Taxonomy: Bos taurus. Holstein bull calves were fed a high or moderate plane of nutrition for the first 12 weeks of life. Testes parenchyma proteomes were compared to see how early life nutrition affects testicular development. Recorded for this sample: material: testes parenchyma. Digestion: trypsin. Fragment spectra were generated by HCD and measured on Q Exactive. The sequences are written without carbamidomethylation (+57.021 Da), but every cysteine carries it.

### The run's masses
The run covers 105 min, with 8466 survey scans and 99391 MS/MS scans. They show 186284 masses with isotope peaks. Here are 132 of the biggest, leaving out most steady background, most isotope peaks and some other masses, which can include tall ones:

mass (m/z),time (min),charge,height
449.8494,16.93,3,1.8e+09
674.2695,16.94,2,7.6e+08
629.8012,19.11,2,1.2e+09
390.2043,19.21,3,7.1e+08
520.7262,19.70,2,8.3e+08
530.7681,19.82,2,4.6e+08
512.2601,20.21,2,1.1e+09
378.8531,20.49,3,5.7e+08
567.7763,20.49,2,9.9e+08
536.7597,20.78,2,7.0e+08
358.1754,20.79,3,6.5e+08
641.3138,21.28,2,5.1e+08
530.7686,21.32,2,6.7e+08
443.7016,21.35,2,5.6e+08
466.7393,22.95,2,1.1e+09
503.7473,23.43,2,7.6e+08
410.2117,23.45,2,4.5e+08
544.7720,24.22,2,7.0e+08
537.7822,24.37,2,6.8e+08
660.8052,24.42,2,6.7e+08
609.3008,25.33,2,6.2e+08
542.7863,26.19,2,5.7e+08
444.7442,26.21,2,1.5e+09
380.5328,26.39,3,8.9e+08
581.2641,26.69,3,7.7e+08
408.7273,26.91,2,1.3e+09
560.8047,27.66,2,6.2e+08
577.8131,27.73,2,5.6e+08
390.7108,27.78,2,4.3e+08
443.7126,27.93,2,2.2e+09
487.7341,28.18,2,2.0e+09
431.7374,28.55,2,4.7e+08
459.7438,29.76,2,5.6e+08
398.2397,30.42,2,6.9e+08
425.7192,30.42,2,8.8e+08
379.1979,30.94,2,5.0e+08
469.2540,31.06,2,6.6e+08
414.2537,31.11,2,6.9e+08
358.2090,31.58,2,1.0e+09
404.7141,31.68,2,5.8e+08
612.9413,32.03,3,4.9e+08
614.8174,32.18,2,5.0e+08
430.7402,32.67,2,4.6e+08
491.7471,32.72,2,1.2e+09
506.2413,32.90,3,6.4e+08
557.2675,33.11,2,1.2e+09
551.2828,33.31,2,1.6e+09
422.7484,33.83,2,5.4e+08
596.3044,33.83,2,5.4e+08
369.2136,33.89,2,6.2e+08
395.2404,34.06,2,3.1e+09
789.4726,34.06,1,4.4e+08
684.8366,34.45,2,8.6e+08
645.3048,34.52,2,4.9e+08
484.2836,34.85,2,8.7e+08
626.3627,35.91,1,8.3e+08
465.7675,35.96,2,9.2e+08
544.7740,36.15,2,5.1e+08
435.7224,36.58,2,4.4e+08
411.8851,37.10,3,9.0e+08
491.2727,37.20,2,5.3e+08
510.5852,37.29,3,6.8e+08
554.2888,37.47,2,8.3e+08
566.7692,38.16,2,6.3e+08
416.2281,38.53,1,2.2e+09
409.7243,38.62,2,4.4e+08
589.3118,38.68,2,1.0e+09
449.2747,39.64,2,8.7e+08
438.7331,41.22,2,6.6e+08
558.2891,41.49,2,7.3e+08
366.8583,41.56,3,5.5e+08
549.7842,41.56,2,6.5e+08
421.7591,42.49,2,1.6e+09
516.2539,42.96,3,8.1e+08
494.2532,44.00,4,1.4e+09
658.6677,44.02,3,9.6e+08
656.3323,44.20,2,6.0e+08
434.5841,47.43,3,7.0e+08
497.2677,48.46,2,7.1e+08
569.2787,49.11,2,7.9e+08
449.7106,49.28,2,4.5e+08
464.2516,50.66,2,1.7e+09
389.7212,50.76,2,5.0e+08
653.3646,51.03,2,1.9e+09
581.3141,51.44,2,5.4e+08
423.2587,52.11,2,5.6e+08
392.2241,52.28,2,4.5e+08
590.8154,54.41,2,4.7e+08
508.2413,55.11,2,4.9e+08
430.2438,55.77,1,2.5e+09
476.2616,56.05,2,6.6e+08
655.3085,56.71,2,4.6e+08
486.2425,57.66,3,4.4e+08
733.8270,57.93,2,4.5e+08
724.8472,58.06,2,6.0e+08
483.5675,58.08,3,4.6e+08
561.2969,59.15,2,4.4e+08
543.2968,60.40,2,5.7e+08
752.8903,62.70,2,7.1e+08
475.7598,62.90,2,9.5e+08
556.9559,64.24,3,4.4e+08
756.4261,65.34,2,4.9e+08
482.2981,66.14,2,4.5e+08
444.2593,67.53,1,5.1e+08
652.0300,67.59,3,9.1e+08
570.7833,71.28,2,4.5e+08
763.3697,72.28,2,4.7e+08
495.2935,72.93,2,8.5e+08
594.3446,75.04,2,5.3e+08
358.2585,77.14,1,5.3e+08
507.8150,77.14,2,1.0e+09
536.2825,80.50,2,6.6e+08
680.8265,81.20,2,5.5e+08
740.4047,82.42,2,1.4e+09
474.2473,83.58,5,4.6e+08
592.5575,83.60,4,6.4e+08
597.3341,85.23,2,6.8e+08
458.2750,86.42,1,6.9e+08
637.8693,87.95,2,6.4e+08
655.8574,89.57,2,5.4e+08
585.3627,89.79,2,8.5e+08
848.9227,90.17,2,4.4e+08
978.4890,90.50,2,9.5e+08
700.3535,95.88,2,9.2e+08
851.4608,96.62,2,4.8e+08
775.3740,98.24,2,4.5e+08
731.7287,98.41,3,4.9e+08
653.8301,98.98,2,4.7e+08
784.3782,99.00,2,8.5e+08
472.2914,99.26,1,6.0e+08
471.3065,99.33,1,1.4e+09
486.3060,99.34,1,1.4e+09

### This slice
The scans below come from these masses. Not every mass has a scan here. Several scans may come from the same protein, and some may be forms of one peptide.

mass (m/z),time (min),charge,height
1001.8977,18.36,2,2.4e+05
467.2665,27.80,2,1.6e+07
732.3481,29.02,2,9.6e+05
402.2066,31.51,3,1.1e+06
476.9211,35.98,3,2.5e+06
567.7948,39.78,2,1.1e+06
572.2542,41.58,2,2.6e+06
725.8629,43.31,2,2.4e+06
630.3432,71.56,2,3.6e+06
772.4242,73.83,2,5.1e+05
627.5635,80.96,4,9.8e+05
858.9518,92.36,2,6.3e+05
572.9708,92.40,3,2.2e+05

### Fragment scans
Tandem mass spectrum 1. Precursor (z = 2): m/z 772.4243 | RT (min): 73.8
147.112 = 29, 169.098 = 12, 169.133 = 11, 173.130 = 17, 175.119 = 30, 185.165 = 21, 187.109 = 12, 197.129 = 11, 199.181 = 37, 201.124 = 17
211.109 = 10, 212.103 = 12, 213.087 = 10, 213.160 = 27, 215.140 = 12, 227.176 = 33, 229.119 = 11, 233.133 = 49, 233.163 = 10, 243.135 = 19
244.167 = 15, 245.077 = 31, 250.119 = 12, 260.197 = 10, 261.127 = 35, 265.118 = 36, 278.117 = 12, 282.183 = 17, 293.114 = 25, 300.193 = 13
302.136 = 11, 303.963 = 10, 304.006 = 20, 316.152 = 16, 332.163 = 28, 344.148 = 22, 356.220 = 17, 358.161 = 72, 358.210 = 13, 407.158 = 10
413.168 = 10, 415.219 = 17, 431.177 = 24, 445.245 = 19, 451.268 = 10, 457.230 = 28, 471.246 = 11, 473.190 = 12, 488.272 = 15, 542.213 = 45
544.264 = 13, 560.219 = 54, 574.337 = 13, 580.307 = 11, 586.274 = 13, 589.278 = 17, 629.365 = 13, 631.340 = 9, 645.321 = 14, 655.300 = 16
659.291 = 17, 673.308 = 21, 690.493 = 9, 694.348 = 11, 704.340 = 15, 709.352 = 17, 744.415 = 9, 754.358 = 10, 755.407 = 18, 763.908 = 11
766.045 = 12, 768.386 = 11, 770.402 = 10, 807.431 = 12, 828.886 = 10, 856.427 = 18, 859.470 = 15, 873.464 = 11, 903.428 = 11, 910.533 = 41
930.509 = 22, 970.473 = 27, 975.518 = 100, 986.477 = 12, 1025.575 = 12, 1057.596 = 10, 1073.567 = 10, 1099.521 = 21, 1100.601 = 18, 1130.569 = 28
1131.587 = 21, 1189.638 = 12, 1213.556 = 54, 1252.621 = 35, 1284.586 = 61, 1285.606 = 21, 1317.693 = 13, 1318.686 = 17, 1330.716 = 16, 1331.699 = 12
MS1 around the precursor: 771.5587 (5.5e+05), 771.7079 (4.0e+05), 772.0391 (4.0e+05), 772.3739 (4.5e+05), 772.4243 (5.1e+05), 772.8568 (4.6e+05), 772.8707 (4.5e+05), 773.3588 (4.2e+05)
Matched peaks: {"y1 +K": 147.112, "y4 +PGG": 358.210, "y5 +S": 445.245, "y7 +AI": 629.365, "y10 +PAI": 910.533, "y11 +D": 1025.575, "y13 +EY": 1317.693, "b2 +II": 227.176, "b3 +E": 356.220, "y2-NH3": 187.109, "a2": 199.181, "precursor-NH3++": 763.908, "y13 iso1": 1318.686}
Possible identities:
1. IIEYDPAIAISPGGK - fairly confident
Source protein: TRD@ protein (TRD@, A6QL67)
Apparently also in the isolation window: M[Oxidation]LANENFEEYLR, 2+, precursor 772.85. Ions: y1 175.119, b2 261.127, b3 332.163, y3 451.268, y5 709.352, y6 856.427, y7 970.473, y9 1213.556, y10 1284.586

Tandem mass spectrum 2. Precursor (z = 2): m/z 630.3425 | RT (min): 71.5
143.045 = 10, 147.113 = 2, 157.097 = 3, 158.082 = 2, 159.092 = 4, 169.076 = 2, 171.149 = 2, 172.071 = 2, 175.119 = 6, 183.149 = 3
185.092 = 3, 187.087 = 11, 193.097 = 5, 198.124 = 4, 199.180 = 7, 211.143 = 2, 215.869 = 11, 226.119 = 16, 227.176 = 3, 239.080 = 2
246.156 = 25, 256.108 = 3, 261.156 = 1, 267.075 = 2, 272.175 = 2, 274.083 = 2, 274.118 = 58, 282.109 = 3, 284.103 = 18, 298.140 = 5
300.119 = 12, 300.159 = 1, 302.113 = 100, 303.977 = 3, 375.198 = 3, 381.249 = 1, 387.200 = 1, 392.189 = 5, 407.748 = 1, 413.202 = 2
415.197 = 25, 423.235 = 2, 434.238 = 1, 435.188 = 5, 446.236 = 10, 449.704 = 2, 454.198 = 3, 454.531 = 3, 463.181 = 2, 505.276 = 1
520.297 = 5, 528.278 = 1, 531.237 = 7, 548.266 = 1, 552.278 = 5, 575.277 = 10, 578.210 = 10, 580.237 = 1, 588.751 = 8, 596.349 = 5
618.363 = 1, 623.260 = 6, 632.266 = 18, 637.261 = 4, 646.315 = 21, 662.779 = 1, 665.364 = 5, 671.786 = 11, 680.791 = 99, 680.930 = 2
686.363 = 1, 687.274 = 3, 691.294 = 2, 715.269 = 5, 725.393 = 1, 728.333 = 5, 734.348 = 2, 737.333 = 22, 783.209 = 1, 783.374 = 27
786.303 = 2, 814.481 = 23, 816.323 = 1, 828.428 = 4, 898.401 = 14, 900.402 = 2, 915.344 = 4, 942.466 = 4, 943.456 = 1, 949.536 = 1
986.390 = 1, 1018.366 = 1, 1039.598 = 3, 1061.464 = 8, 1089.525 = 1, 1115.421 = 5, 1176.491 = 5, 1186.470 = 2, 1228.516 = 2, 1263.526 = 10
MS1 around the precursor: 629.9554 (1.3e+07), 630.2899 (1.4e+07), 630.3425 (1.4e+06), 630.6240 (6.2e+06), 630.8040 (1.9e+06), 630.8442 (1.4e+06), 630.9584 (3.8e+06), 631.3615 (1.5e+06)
Matched peaks: {"y1 +K": 147.113, "y3 +WT": 434.238, "y4 +A": 505.276, "y5 +I": 618.363, "y7 +PV": 814.481, "y7++": 407.748, "y9 +PQ": 1039.598, "y9++": 520.297, "a2": 193.097, "W immonium": 159.092}
Possible identities:
1. GYPQPVIAWTK - tentative
Source protein: Lactoperoxidase (PXDN, A0A3Q1LMN6), if the peptide is right
Apparently also in the isolation window: DWILPSDYDHAEAEAR, 3+, precursor 629.96. Ions: y1 175.119, y2 246.156, b2 302.113, y3 375.198, b3 415.197, y4 446.236, b4 528.278, y5 575.277, y6 646.315, y7 783.374, y8 898.401, y9 1061.464, y10 1176.491, y11 1263.526

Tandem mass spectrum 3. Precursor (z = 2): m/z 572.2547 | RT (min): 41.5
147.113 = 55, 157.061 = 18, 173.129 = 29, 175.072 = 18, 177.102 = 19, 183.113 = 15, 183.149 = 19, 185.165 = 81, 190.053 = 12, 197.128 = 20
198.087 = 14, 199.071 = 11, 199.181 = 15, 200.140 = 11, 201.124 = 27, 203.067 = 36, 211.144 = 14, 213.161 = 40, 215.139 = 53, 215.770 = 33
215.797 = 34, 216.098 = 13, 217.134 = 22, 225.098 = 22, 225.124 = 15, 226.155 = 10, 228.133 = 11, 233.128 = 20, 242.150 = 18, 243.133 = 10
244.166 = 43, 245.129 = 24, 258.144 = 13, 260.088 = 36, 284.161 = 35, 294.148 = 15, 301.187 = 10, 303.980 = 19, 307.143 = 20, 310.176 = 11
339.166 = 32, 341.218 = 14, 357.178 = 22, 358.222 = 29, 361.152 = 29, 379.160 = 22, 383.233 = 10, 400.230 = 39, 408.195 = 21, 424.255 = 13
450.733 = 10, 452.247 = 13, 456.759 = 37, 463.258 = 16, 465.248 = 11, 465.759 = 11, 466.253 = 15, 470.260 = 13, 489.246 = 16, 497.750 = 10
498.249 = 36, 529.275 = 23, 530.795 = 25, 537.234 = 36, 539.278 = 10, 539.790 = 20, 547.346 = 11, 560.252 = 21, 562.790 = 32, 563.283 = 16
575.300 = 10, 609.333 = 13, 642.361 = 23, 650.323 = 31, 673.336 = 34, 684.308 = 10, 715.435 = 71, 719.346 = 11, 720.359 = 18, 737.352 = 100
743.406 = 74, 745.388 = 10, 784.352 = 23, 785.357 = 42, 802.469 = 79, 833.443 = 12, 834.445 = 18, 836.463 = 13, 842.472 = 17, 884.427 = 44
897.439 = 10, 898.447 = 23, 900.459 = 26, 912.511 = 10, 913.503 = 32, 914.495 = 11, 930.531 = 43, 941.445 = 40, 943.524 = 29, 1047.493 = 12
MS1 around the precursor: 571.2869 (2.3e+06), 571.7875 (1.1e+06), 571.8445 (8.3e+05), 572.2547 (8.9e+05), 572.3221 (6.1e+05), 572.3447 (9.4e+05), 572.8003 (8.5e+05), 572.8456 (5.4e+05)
Matched peaks: {"y1 +K": 147.113, "y2 +C": 307.143, "y3 +T": 408.195, "y4 +E": 537.234, "y5 +I": 650.323, "y6 +S": 737.352, "y7 +F": 884.427, "y8 +G": 941.445, "b2 +SD": 203.067, "b3 +G": 260.088, "y6-H2O": 719.346, "a2": 175.072}
Possible identities:
1. SDGFSIETCK - confident
Source protein: Calpain-2 catalytic subunit (CAPN2, Q27971)

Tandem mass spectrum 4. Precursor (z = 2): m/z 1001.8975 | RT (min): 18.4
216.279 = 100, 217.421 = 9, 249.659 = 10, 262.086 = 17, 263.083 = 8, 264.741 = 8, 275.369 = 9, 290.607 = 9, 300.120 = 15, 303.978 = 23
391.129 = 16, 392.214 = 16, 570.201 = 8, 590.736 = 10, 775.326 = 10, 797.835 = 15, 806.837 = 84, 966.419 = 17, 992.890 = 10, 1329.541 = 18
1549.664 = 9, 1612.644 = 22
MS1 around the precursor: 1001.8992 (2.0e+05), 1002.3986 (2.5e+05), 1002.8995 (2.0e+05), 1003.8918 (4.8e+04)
Matched peaks: {"y4": 392.214, "y12": 1329.541, "y15 +PGE": 1612.644, "y15++": 806.837, "b2 +TC": 262.086, "b3 +E": 391.129, "y15-H2O++": 797.835, "precursor-H2O++": 992.890}
Possible identities:
1. TCEPGESM[Oxidation]ETESQETGSK - fairly confident
Source protein: Glutamate-rich WD repeat-containing protein 1 (GRWD1, Q1JQD2)

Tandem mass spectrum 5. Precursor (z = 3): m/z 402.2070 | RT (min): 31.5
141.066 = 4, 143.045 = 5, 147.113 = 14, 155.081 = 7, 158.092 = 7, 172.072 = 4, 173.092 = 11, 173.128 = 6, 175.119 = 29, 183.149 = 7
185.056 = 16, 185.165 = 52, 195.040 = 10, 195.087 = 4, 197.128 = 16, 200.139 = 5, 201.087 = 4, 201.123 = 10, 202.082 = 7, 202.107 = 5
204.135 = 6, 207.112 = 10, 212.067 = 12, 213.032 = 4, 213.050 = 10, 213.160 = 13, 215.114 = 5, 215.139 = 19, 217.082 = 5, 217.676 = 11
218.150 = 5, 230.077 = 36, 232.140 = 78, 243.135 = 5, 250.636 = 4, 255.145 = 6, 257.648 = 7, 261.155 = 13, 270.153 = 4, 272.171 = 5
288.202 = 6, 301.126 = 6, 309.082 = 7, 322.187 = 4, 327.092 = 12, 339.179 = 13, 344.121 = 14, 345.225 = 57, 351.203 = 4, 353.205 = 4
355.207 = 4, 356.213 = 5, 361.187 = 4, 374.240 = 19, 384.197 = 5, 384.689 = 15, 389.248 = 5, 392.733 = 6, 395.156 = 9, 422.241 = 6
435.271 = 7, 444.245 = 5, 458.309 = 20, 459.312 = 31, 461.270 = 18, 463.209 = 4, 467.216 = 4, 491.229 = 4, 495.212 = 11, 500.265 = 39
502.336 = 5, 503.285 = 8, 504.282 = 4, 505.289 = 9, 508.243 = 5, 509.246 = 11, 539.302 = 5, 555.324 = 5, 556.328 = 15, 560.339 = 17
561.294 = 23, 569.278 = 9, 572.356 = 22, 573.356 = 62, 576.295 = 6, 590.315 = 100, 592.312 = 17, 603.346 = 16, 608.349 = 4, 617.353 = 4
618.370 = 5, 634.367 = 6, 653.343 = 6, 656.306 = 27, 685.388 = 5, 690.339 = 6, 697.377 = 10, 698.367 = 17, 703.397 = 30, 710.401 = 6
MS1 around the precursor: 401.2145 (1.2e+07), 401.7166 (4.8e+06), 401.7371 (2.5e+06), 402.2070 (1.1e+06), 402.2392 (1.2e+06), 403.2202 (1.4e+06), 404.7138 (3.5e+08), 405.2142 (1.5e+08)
Matched peaks: {"y1 +R": 175.119, "y2 +P": 272.171, "y3++ +M": 202.107, "y4 +P": 500.265, "y4++": 250.636, "y6 +PL": 710.401, "b2 +YH": 301.126, "b4 +GH": 495.212, "b8++": 467.216, "y1-NH3": 158.092, "y2-NH3": 255.145}
Possible identities:
1. YHGHPLPMPR - fairly confident
Source protein: Lactoperoxidase (PXDN, A0A3Q1LMN6)
Apparently also in the isolation window: VLSELGGK, 2+, precursor 401.74. Ions: y1 147.113, y2 204.135, b2 213.160, y3 261.155, y4 374.240, y5 503.285, y6 590.315, y7 703.397

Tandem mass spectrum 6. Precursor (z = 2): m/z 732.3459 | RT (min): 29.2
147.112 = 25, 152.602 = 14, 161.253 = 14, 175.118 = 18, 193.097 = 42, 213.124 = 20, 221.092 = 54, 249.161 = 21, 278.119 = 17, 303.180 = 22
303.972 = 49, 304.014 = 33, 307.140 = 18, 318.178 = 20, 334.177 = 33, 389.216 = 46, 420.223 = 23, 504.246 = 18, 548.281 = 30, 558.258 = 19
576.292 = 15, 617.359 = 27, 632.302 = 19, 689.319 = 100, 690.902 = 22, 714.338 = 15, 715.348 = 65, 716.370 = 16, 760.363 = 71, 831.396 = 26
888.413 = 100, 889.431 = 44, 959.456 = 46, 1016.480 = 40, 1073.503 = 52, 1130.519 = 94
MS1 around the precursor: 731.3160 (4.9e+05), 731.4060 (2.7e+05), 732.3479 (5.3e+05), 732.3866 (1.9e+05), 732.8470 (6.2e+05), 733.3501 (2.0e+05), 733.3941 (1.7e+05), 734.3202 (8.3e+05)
Matched peaks: {"y1 +K": 147.112, "y3 +GN": 318.178, "y4 +A": 389.216, "y5 +D": 504.246, "y7 +GA": 632.302, "y8 +G": 689.319, "y9 +A": 760.363, "y10 +A": 831.396, "y11 +G": 888.413, "y12 +A": 959.456, "y13 +G": 1016.480, "y14 +G": 1073.503, "y15 +G": 1130.519, "b2 +GY": 221.092, "b3 +L": 334.177, "a2": 193.097}
Possible identities:
1. GYLGGGAGAAGGADAGNK - confident
Source protein: YY1 transcription factor (YY1, A0AAA9T797)

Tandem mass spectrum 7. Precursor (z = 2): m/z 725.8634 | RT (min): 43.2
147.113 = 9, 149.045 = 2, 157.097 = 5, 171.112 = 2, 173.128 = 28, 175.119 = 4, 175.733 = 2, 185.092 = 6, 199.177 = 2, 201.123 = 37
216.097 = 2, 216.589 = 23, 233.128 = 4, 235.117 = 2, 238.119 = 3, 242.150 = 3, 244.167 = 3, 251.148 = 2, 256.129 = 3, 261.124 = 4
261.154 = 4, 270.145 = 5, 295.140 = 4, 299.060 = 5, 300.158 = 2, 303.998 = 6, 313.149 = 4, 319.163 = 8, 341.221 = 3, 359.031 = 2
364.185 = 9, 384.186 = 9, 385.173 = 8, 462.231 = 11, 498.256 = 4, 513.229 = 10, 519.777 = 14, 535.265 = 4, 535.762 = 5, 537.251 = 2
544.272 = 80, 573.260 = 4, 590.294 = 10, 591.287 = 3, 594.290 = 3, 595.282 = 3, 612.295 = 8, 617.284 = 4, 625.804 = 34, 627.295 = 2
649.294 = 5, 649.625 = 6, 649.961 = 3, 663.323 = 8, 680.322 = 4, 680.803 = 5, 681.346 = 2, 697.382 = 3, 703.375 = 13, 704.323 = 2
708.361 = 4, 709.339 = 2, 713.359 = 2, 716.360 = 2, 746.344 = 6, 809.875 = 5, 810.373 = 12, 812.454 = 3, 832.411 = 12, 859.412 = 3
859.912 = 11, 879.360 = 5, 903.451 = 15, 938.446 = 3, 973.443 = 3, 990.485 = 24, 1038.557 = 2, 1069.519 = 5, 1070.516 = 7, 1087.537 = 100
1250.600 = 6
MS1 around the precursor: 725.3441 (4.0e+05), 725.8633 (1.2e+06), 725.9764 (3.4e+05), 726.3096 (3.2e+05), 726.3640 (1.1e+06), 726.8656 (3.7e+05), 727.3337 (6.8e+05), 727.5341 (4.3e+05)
Matched peaks: {"y1 +K": 147.113, "y2 +N": 261.154, "y4 +SN": 462.231, "y5 +Q": 590.294, "y6 +I": 703.375, "y7 +E": 832.411, "y8 +A": 903.451, "y9 +S": 990.485, "y10 +P": 1087.537, "y10++": 544.272, "y11 +Y": 1250.600, "y11++": 625.804, "b2 +SL": 201.123, "b3 +Y": 364.185, "y5-NH3": 573.260, "y10-H2O": 1069.519, "y10-NH3": 1070.516, "y10-H2O++": 535.265, "y10-NH3++": 535.762, "y11-NH3++": 617.284, "a2": 173.128, "int(PS-CO)": 157.097, "int(PS)": 185.092, "int(QS)": 216.097, "int(YP-CO)": 233.128, "int(PSA-H2O)": 238.119, "int(IQ)": 242.150, "int(PSA)": 256.129, "int(YP)": 261.124, "int(PSAE)": 385.173, "int(PSAEI)": 498.256}
Possible identities:
1. SLYPSAEIQSNNK - confident
Source protein: Signal transducing adaptor molecule 2 (STAM2, G3N315)

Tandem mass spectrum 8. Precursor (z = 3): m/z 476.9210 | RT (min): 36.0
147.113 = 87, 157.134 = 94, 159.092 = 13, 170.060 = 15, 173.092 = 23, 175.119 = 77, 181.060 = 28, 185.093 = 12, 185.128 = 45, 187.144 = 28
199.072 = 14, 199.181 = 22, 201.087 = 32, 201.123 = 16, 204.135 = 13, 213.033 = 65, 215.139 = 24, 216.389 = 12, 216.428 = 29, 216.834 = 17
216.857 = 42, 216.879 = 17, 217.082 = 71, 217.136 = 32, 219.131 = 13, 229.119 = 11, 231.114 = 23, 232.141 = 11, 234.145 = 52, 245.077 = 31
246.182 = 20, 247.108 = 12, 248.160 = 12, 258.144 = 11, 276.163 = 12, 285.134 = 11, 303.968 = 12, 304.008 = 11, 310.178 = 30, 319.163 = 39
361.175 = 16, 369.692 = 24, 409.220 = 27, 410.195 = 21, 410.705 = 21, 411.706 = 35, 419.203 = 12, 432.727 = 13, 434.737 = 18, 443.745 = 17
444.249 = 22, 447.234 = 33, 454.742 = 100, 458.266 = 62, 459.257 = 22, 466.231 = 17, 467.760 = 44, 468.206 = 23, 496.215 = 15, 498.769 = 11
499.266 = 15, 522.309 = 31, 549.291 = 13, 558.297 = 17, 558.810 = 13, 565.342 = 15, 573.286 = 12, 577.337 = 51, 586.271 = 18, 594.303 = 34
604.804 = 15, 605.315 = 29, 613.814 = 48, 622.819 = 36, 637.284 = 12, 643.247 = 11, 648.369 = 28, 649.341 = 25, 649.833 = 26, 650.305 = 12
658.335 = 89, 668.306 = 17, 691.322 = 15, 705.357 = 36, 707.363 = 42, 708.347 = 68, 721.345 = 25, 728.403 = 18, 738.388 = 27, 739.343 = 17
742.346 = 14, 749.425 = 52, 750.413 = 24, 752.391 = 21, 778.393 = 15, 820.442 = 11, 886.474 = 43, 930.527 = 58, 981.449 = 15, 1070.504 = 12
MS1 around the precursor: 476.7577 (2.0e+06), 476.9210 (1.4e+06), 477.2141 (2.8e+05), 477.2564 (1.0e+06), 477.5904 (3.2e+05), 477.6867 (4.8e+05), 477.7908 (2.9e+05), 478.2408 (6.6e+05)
Matched peaks: {"y1 +K": 147.113, "y2 +V": 246.182, "y5 +PSF": 577.337, "y6 +A": 648.369, "y7 +T": 749.425, "y8 +H": 886.474, "y8++": 443.745, "y10++ +TQ": 558.297, "y11++ +E": 622.819, "y12++ +A": 658.335, "b2 +LA": 185.128, "y8-H2O++": 434.737, "y9-H2O++": 498.769, "y9-NH3++": 499.266, "y10-H2O++": 549.291, "y11-H2O++": 613.814, "b9-H2O++": 466.231, "a2": 157.134, "int(ETQH)": 496.215}
Possible identities:
1. LAETQHTAPSFVK - confident
Source protein: ATP-dependent zinc metalloprotease YME1L1 (YME1L1, A0AAA9TTJ9)

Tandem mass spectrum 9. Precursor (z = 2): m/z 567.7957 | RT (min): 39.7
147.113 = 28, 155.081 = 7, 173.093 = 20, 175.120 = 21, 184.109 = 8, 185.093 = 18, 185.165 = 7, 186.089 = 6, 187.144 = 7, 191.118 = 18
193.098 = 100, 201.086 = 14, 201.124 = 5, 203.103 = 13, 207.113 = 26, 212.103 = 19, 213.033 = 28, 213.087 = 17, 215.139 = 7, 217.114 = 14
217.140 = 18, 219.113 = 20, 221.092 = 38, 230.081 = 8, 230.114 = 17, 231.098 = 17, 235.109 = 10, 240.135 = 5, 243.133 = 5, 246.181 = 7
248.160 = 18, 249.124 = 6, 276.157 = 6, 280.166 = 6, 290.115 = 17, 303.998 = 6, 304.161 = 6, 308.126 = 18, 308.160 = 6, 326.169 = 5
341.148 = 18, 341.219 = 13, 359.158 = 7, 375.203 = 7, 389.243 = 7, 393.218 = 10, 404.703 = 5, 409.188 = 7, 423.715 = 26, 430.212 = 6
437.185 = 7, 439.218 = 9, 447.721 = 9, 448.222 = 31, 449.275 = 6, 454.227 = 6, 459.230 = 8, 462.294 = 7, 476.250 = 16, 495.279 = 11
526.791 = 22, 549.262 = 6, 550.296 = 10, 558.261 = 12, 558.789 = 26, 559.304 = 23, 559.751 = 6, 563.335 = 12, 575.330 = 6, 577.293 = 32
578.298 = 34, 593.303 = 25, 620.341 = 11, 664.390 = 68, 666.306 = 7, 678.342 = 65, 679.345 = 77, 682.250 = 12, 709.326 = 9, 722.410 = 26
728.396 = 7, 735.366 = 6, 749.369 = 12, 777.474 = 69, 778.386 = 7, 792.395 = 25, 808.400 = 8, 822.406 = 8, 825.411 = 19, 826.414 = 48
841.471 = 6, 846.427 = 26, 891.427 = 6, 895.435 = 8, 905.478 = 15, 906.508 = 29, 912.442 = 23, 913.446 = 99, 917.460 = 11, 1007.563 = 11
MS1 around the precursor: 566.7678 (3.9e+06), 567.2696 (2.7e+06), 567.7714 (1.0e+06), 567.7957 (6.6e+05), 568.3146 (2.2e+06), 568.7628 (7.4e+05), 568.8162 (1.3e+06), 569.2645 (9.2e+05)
Matched peaks: {"y1 +K": 147.113, "y2 +V": 246.181, "y3 +M[Oxidation]": 393.218, "y5 +NI": 620.341, "y6 +D": 735.366, "y7 +G": 792.395, "y8 +L": 905.478, "b2 +QT": 230.114, "y7-CH4SO": 728.396, "b2-H2O": 212.103, "b2-NH3": 213.087, "b3-NH3": 326.169, "precursor-H2O++": 558.789}
Possible identities:
1. QTLGDNIM[Oxidation]VK - fairly confident
Source protein: Signal peptide peptidase like 2A (SPPL2A, A0A3Q1M238)
Apparently also in the isolation window: GYSFTTTAER, 2+, precursor 566.77. Ions: y1 175.120, b2 221.092, y2 304.161, b3 308.126, y4 476.250, y5 577.293, y6 678.342, y7 825.411, y8 912.442

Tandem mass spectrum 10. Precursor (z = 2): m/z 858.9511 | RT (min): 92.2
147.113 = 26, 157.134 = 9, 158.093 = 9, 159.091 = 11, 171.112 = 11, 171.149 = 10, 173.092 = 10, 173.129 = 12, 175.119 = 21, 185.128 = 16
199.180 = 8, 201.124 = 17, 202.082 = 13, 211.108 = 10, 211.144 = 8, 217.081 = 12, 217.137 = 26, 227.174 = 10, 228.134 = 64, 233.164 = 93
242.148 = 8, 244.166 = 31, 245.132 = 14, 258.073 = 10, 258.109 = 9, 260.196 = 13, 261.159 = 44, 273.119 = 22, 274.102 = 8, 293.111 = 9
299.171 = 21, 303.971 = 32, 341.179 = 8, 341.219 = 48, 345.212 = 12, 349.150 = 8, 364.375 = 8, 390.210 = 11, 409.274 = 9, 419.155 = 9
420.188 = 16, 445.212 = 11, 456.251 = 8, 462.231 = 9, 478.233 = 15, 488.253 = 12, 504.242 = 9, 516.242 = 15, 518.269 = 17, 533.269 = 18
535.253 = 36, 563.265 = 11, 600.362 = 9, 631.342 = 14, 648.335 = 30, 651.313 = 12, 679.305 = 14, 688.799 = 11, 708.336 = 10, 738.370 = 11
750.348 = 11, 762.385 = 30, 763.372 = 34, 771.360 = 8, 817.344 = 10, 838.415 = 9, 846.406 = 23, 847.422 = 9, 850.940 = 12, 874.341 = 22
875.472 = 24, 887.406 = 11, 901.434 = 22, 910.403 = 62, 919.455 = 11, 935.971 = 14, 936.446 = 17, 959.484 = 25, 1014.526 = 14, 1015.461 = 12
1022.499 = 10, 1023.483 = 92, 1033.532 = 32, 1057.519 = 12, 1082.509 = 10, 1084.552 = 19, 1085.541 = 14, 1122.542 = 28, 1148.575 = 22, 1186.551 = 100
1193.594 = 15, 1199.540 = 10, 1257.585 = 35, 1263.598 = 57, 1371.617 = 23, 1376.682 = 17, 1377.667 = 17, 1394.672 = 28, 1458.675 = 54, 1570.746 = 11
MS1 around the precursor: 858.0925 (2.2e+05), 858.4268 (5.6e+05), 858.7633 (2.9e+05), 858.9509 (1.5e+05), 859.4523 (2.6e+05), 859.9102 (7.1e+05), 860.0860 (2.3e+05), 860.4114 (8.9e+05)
Matched peaks: {"y1 +R": 175.119, "y3 +NT": 390.210, "y4 +Q": 518.269, "y5 +I": 631.342, "y6 +M": 762.385, "y7 +L": 875.472, "y9 +GT": 1033.532, "y10 +D": 1148.575, "y11 +D": 1263.598, "y12 +L": 1376.682, "b2 +LN": 228.134, "b3 +L": 341.219, "y1-NH3": 158.093, "y8-NH3": 959.484, "b2-NH3": 211.108}
Possible identities:
1. LNLLDDGTLMIQNTR - confident
Source protein: Lactoperoxidase (PXDN, A0A3Q1LMN6)

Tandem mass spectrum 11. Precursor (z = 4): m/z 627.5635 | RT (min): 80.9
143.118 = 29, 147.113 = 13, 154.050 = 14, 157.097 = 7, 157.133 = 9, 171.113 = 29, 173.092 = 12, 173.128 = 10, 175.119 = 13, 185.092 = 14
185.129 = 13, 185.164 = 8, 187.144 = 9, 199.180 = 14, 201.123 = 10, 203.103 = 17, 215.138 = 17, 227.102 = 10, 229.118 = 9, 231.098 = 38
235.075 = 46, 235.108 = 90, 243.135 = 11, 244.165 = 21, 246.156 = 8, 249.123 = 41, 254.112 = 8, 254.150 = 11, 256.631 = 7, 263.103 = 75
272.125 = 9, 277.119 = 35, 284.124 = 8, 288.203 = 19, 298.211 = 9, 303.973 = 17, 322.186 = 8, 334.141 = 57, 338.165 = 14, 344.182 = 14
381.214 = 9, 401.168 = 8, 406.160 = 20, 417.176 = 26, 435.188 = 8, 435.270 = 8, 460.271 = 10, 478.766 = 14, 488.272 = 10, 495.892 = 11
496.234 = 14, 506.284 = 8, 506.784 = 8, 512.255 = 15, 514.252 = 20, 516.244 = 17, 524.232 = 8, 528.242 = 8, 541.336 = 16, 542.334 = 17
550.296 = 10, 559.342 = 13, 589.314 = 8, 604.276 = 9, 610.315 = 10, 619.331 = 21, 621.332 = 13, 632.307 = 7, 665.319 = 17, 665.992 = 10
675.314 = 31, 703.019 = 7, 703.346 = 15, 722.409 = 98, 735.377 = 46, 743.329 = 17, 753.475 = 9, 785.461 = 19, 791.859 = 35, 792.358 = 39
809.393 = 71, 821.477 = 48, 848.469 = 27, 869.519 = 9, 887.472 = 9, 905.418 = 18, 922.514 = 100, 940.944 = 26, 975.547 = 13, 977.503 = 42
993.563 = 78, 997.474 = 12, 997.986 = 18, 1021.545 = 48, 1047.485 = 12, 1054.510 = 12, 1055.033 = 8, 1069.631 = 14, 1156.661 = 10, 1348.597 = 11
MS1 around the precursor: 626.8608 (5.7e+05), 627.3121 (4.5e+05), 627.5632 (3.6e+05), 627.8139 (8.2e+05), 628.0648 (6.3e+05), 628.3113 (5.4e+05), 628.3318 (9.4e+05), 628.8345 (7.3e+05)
Matched peaks: {"y1 +R": 175.119, "y2 +A": 246.156, "y4 +HE": 512.255, "y4++": 256.631, "y5 +Y": 675.314, "y5++": 338.165, "y9": 1047.485, "y11 +WD": 1348.597, "y12++ +H": 743.329, "y12+++": 495.892, "y13++ +P": 791.859, "y13+++": 528.242, "y15++ +LN": 905.418, "y16++ +A": 940.944, "y17++ +L": 997.474, "y17+++": 665.319, "y18+++ +L": 703.019, "b2 +VA": 171.113, "b3-H2O": 254.150, "a2": 143.118, "a3": 244.165, "y13++ iso1": 792.358}
Possible identities:
1. VATELLALNPHWDGDTVYHEAR - confident
Source protein: Lactoperoxidase (PXDN, A0A3Q1LMN6)
Apparently also in the isolation window: FEELNADLFR, 2+, precursor 627.31. Ions: b2 277.119, y2 322.186, b3 406.160, y3 435.270, y4 550.296, y5 621.332, y6 735.377, y7 848.469, y8 977.503

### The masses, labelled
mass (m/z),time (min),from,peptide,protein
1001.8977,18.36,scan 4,TCEPGESM[Oxidation]ETESQETGSK,GRWD1
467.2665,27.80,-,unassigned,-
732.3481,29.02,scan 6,GYLGGGAGAAGGADAGNK,YY1
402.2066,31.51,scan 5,YHGHPLPMPR,PXDN
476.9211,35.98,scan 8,LAETQHTAPSFVK,YME1L1
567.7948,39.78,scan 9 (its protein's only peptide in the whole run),QTLGDNIM[Oxidation]VK,SPPL2A (rests on one peptide)
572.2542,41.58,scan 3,SDGFSIETCK,CAPN2
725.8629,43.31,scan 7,SLYPSAEIQSNNK,STAM2
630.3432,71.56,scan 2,GYPQPVIAWTK (only a guess),"PXDN, if the peptide is right"
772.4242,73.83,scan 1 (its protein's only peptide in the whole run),IIEYDPAIAISPGGK,TRD@ (rests on one peptide)
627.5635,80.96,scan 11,VATELLALNPHWDGDTVYHEAR,PXDN
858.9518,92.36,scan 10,LNLLDDGTLMIQNTR,PXDN
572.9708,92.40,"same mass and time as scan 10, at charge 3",LNLLDDGTLMIQNTR,PXDN

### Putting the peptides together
- Scans 5, 10 and 11: 3 peptides of Lactoperoxidase (PXDN, A0A3Q1LMN6). These scans cover residues 291-305, 784-793 and 995-1016 of its 1475 residues. Scan 2 may belong here too.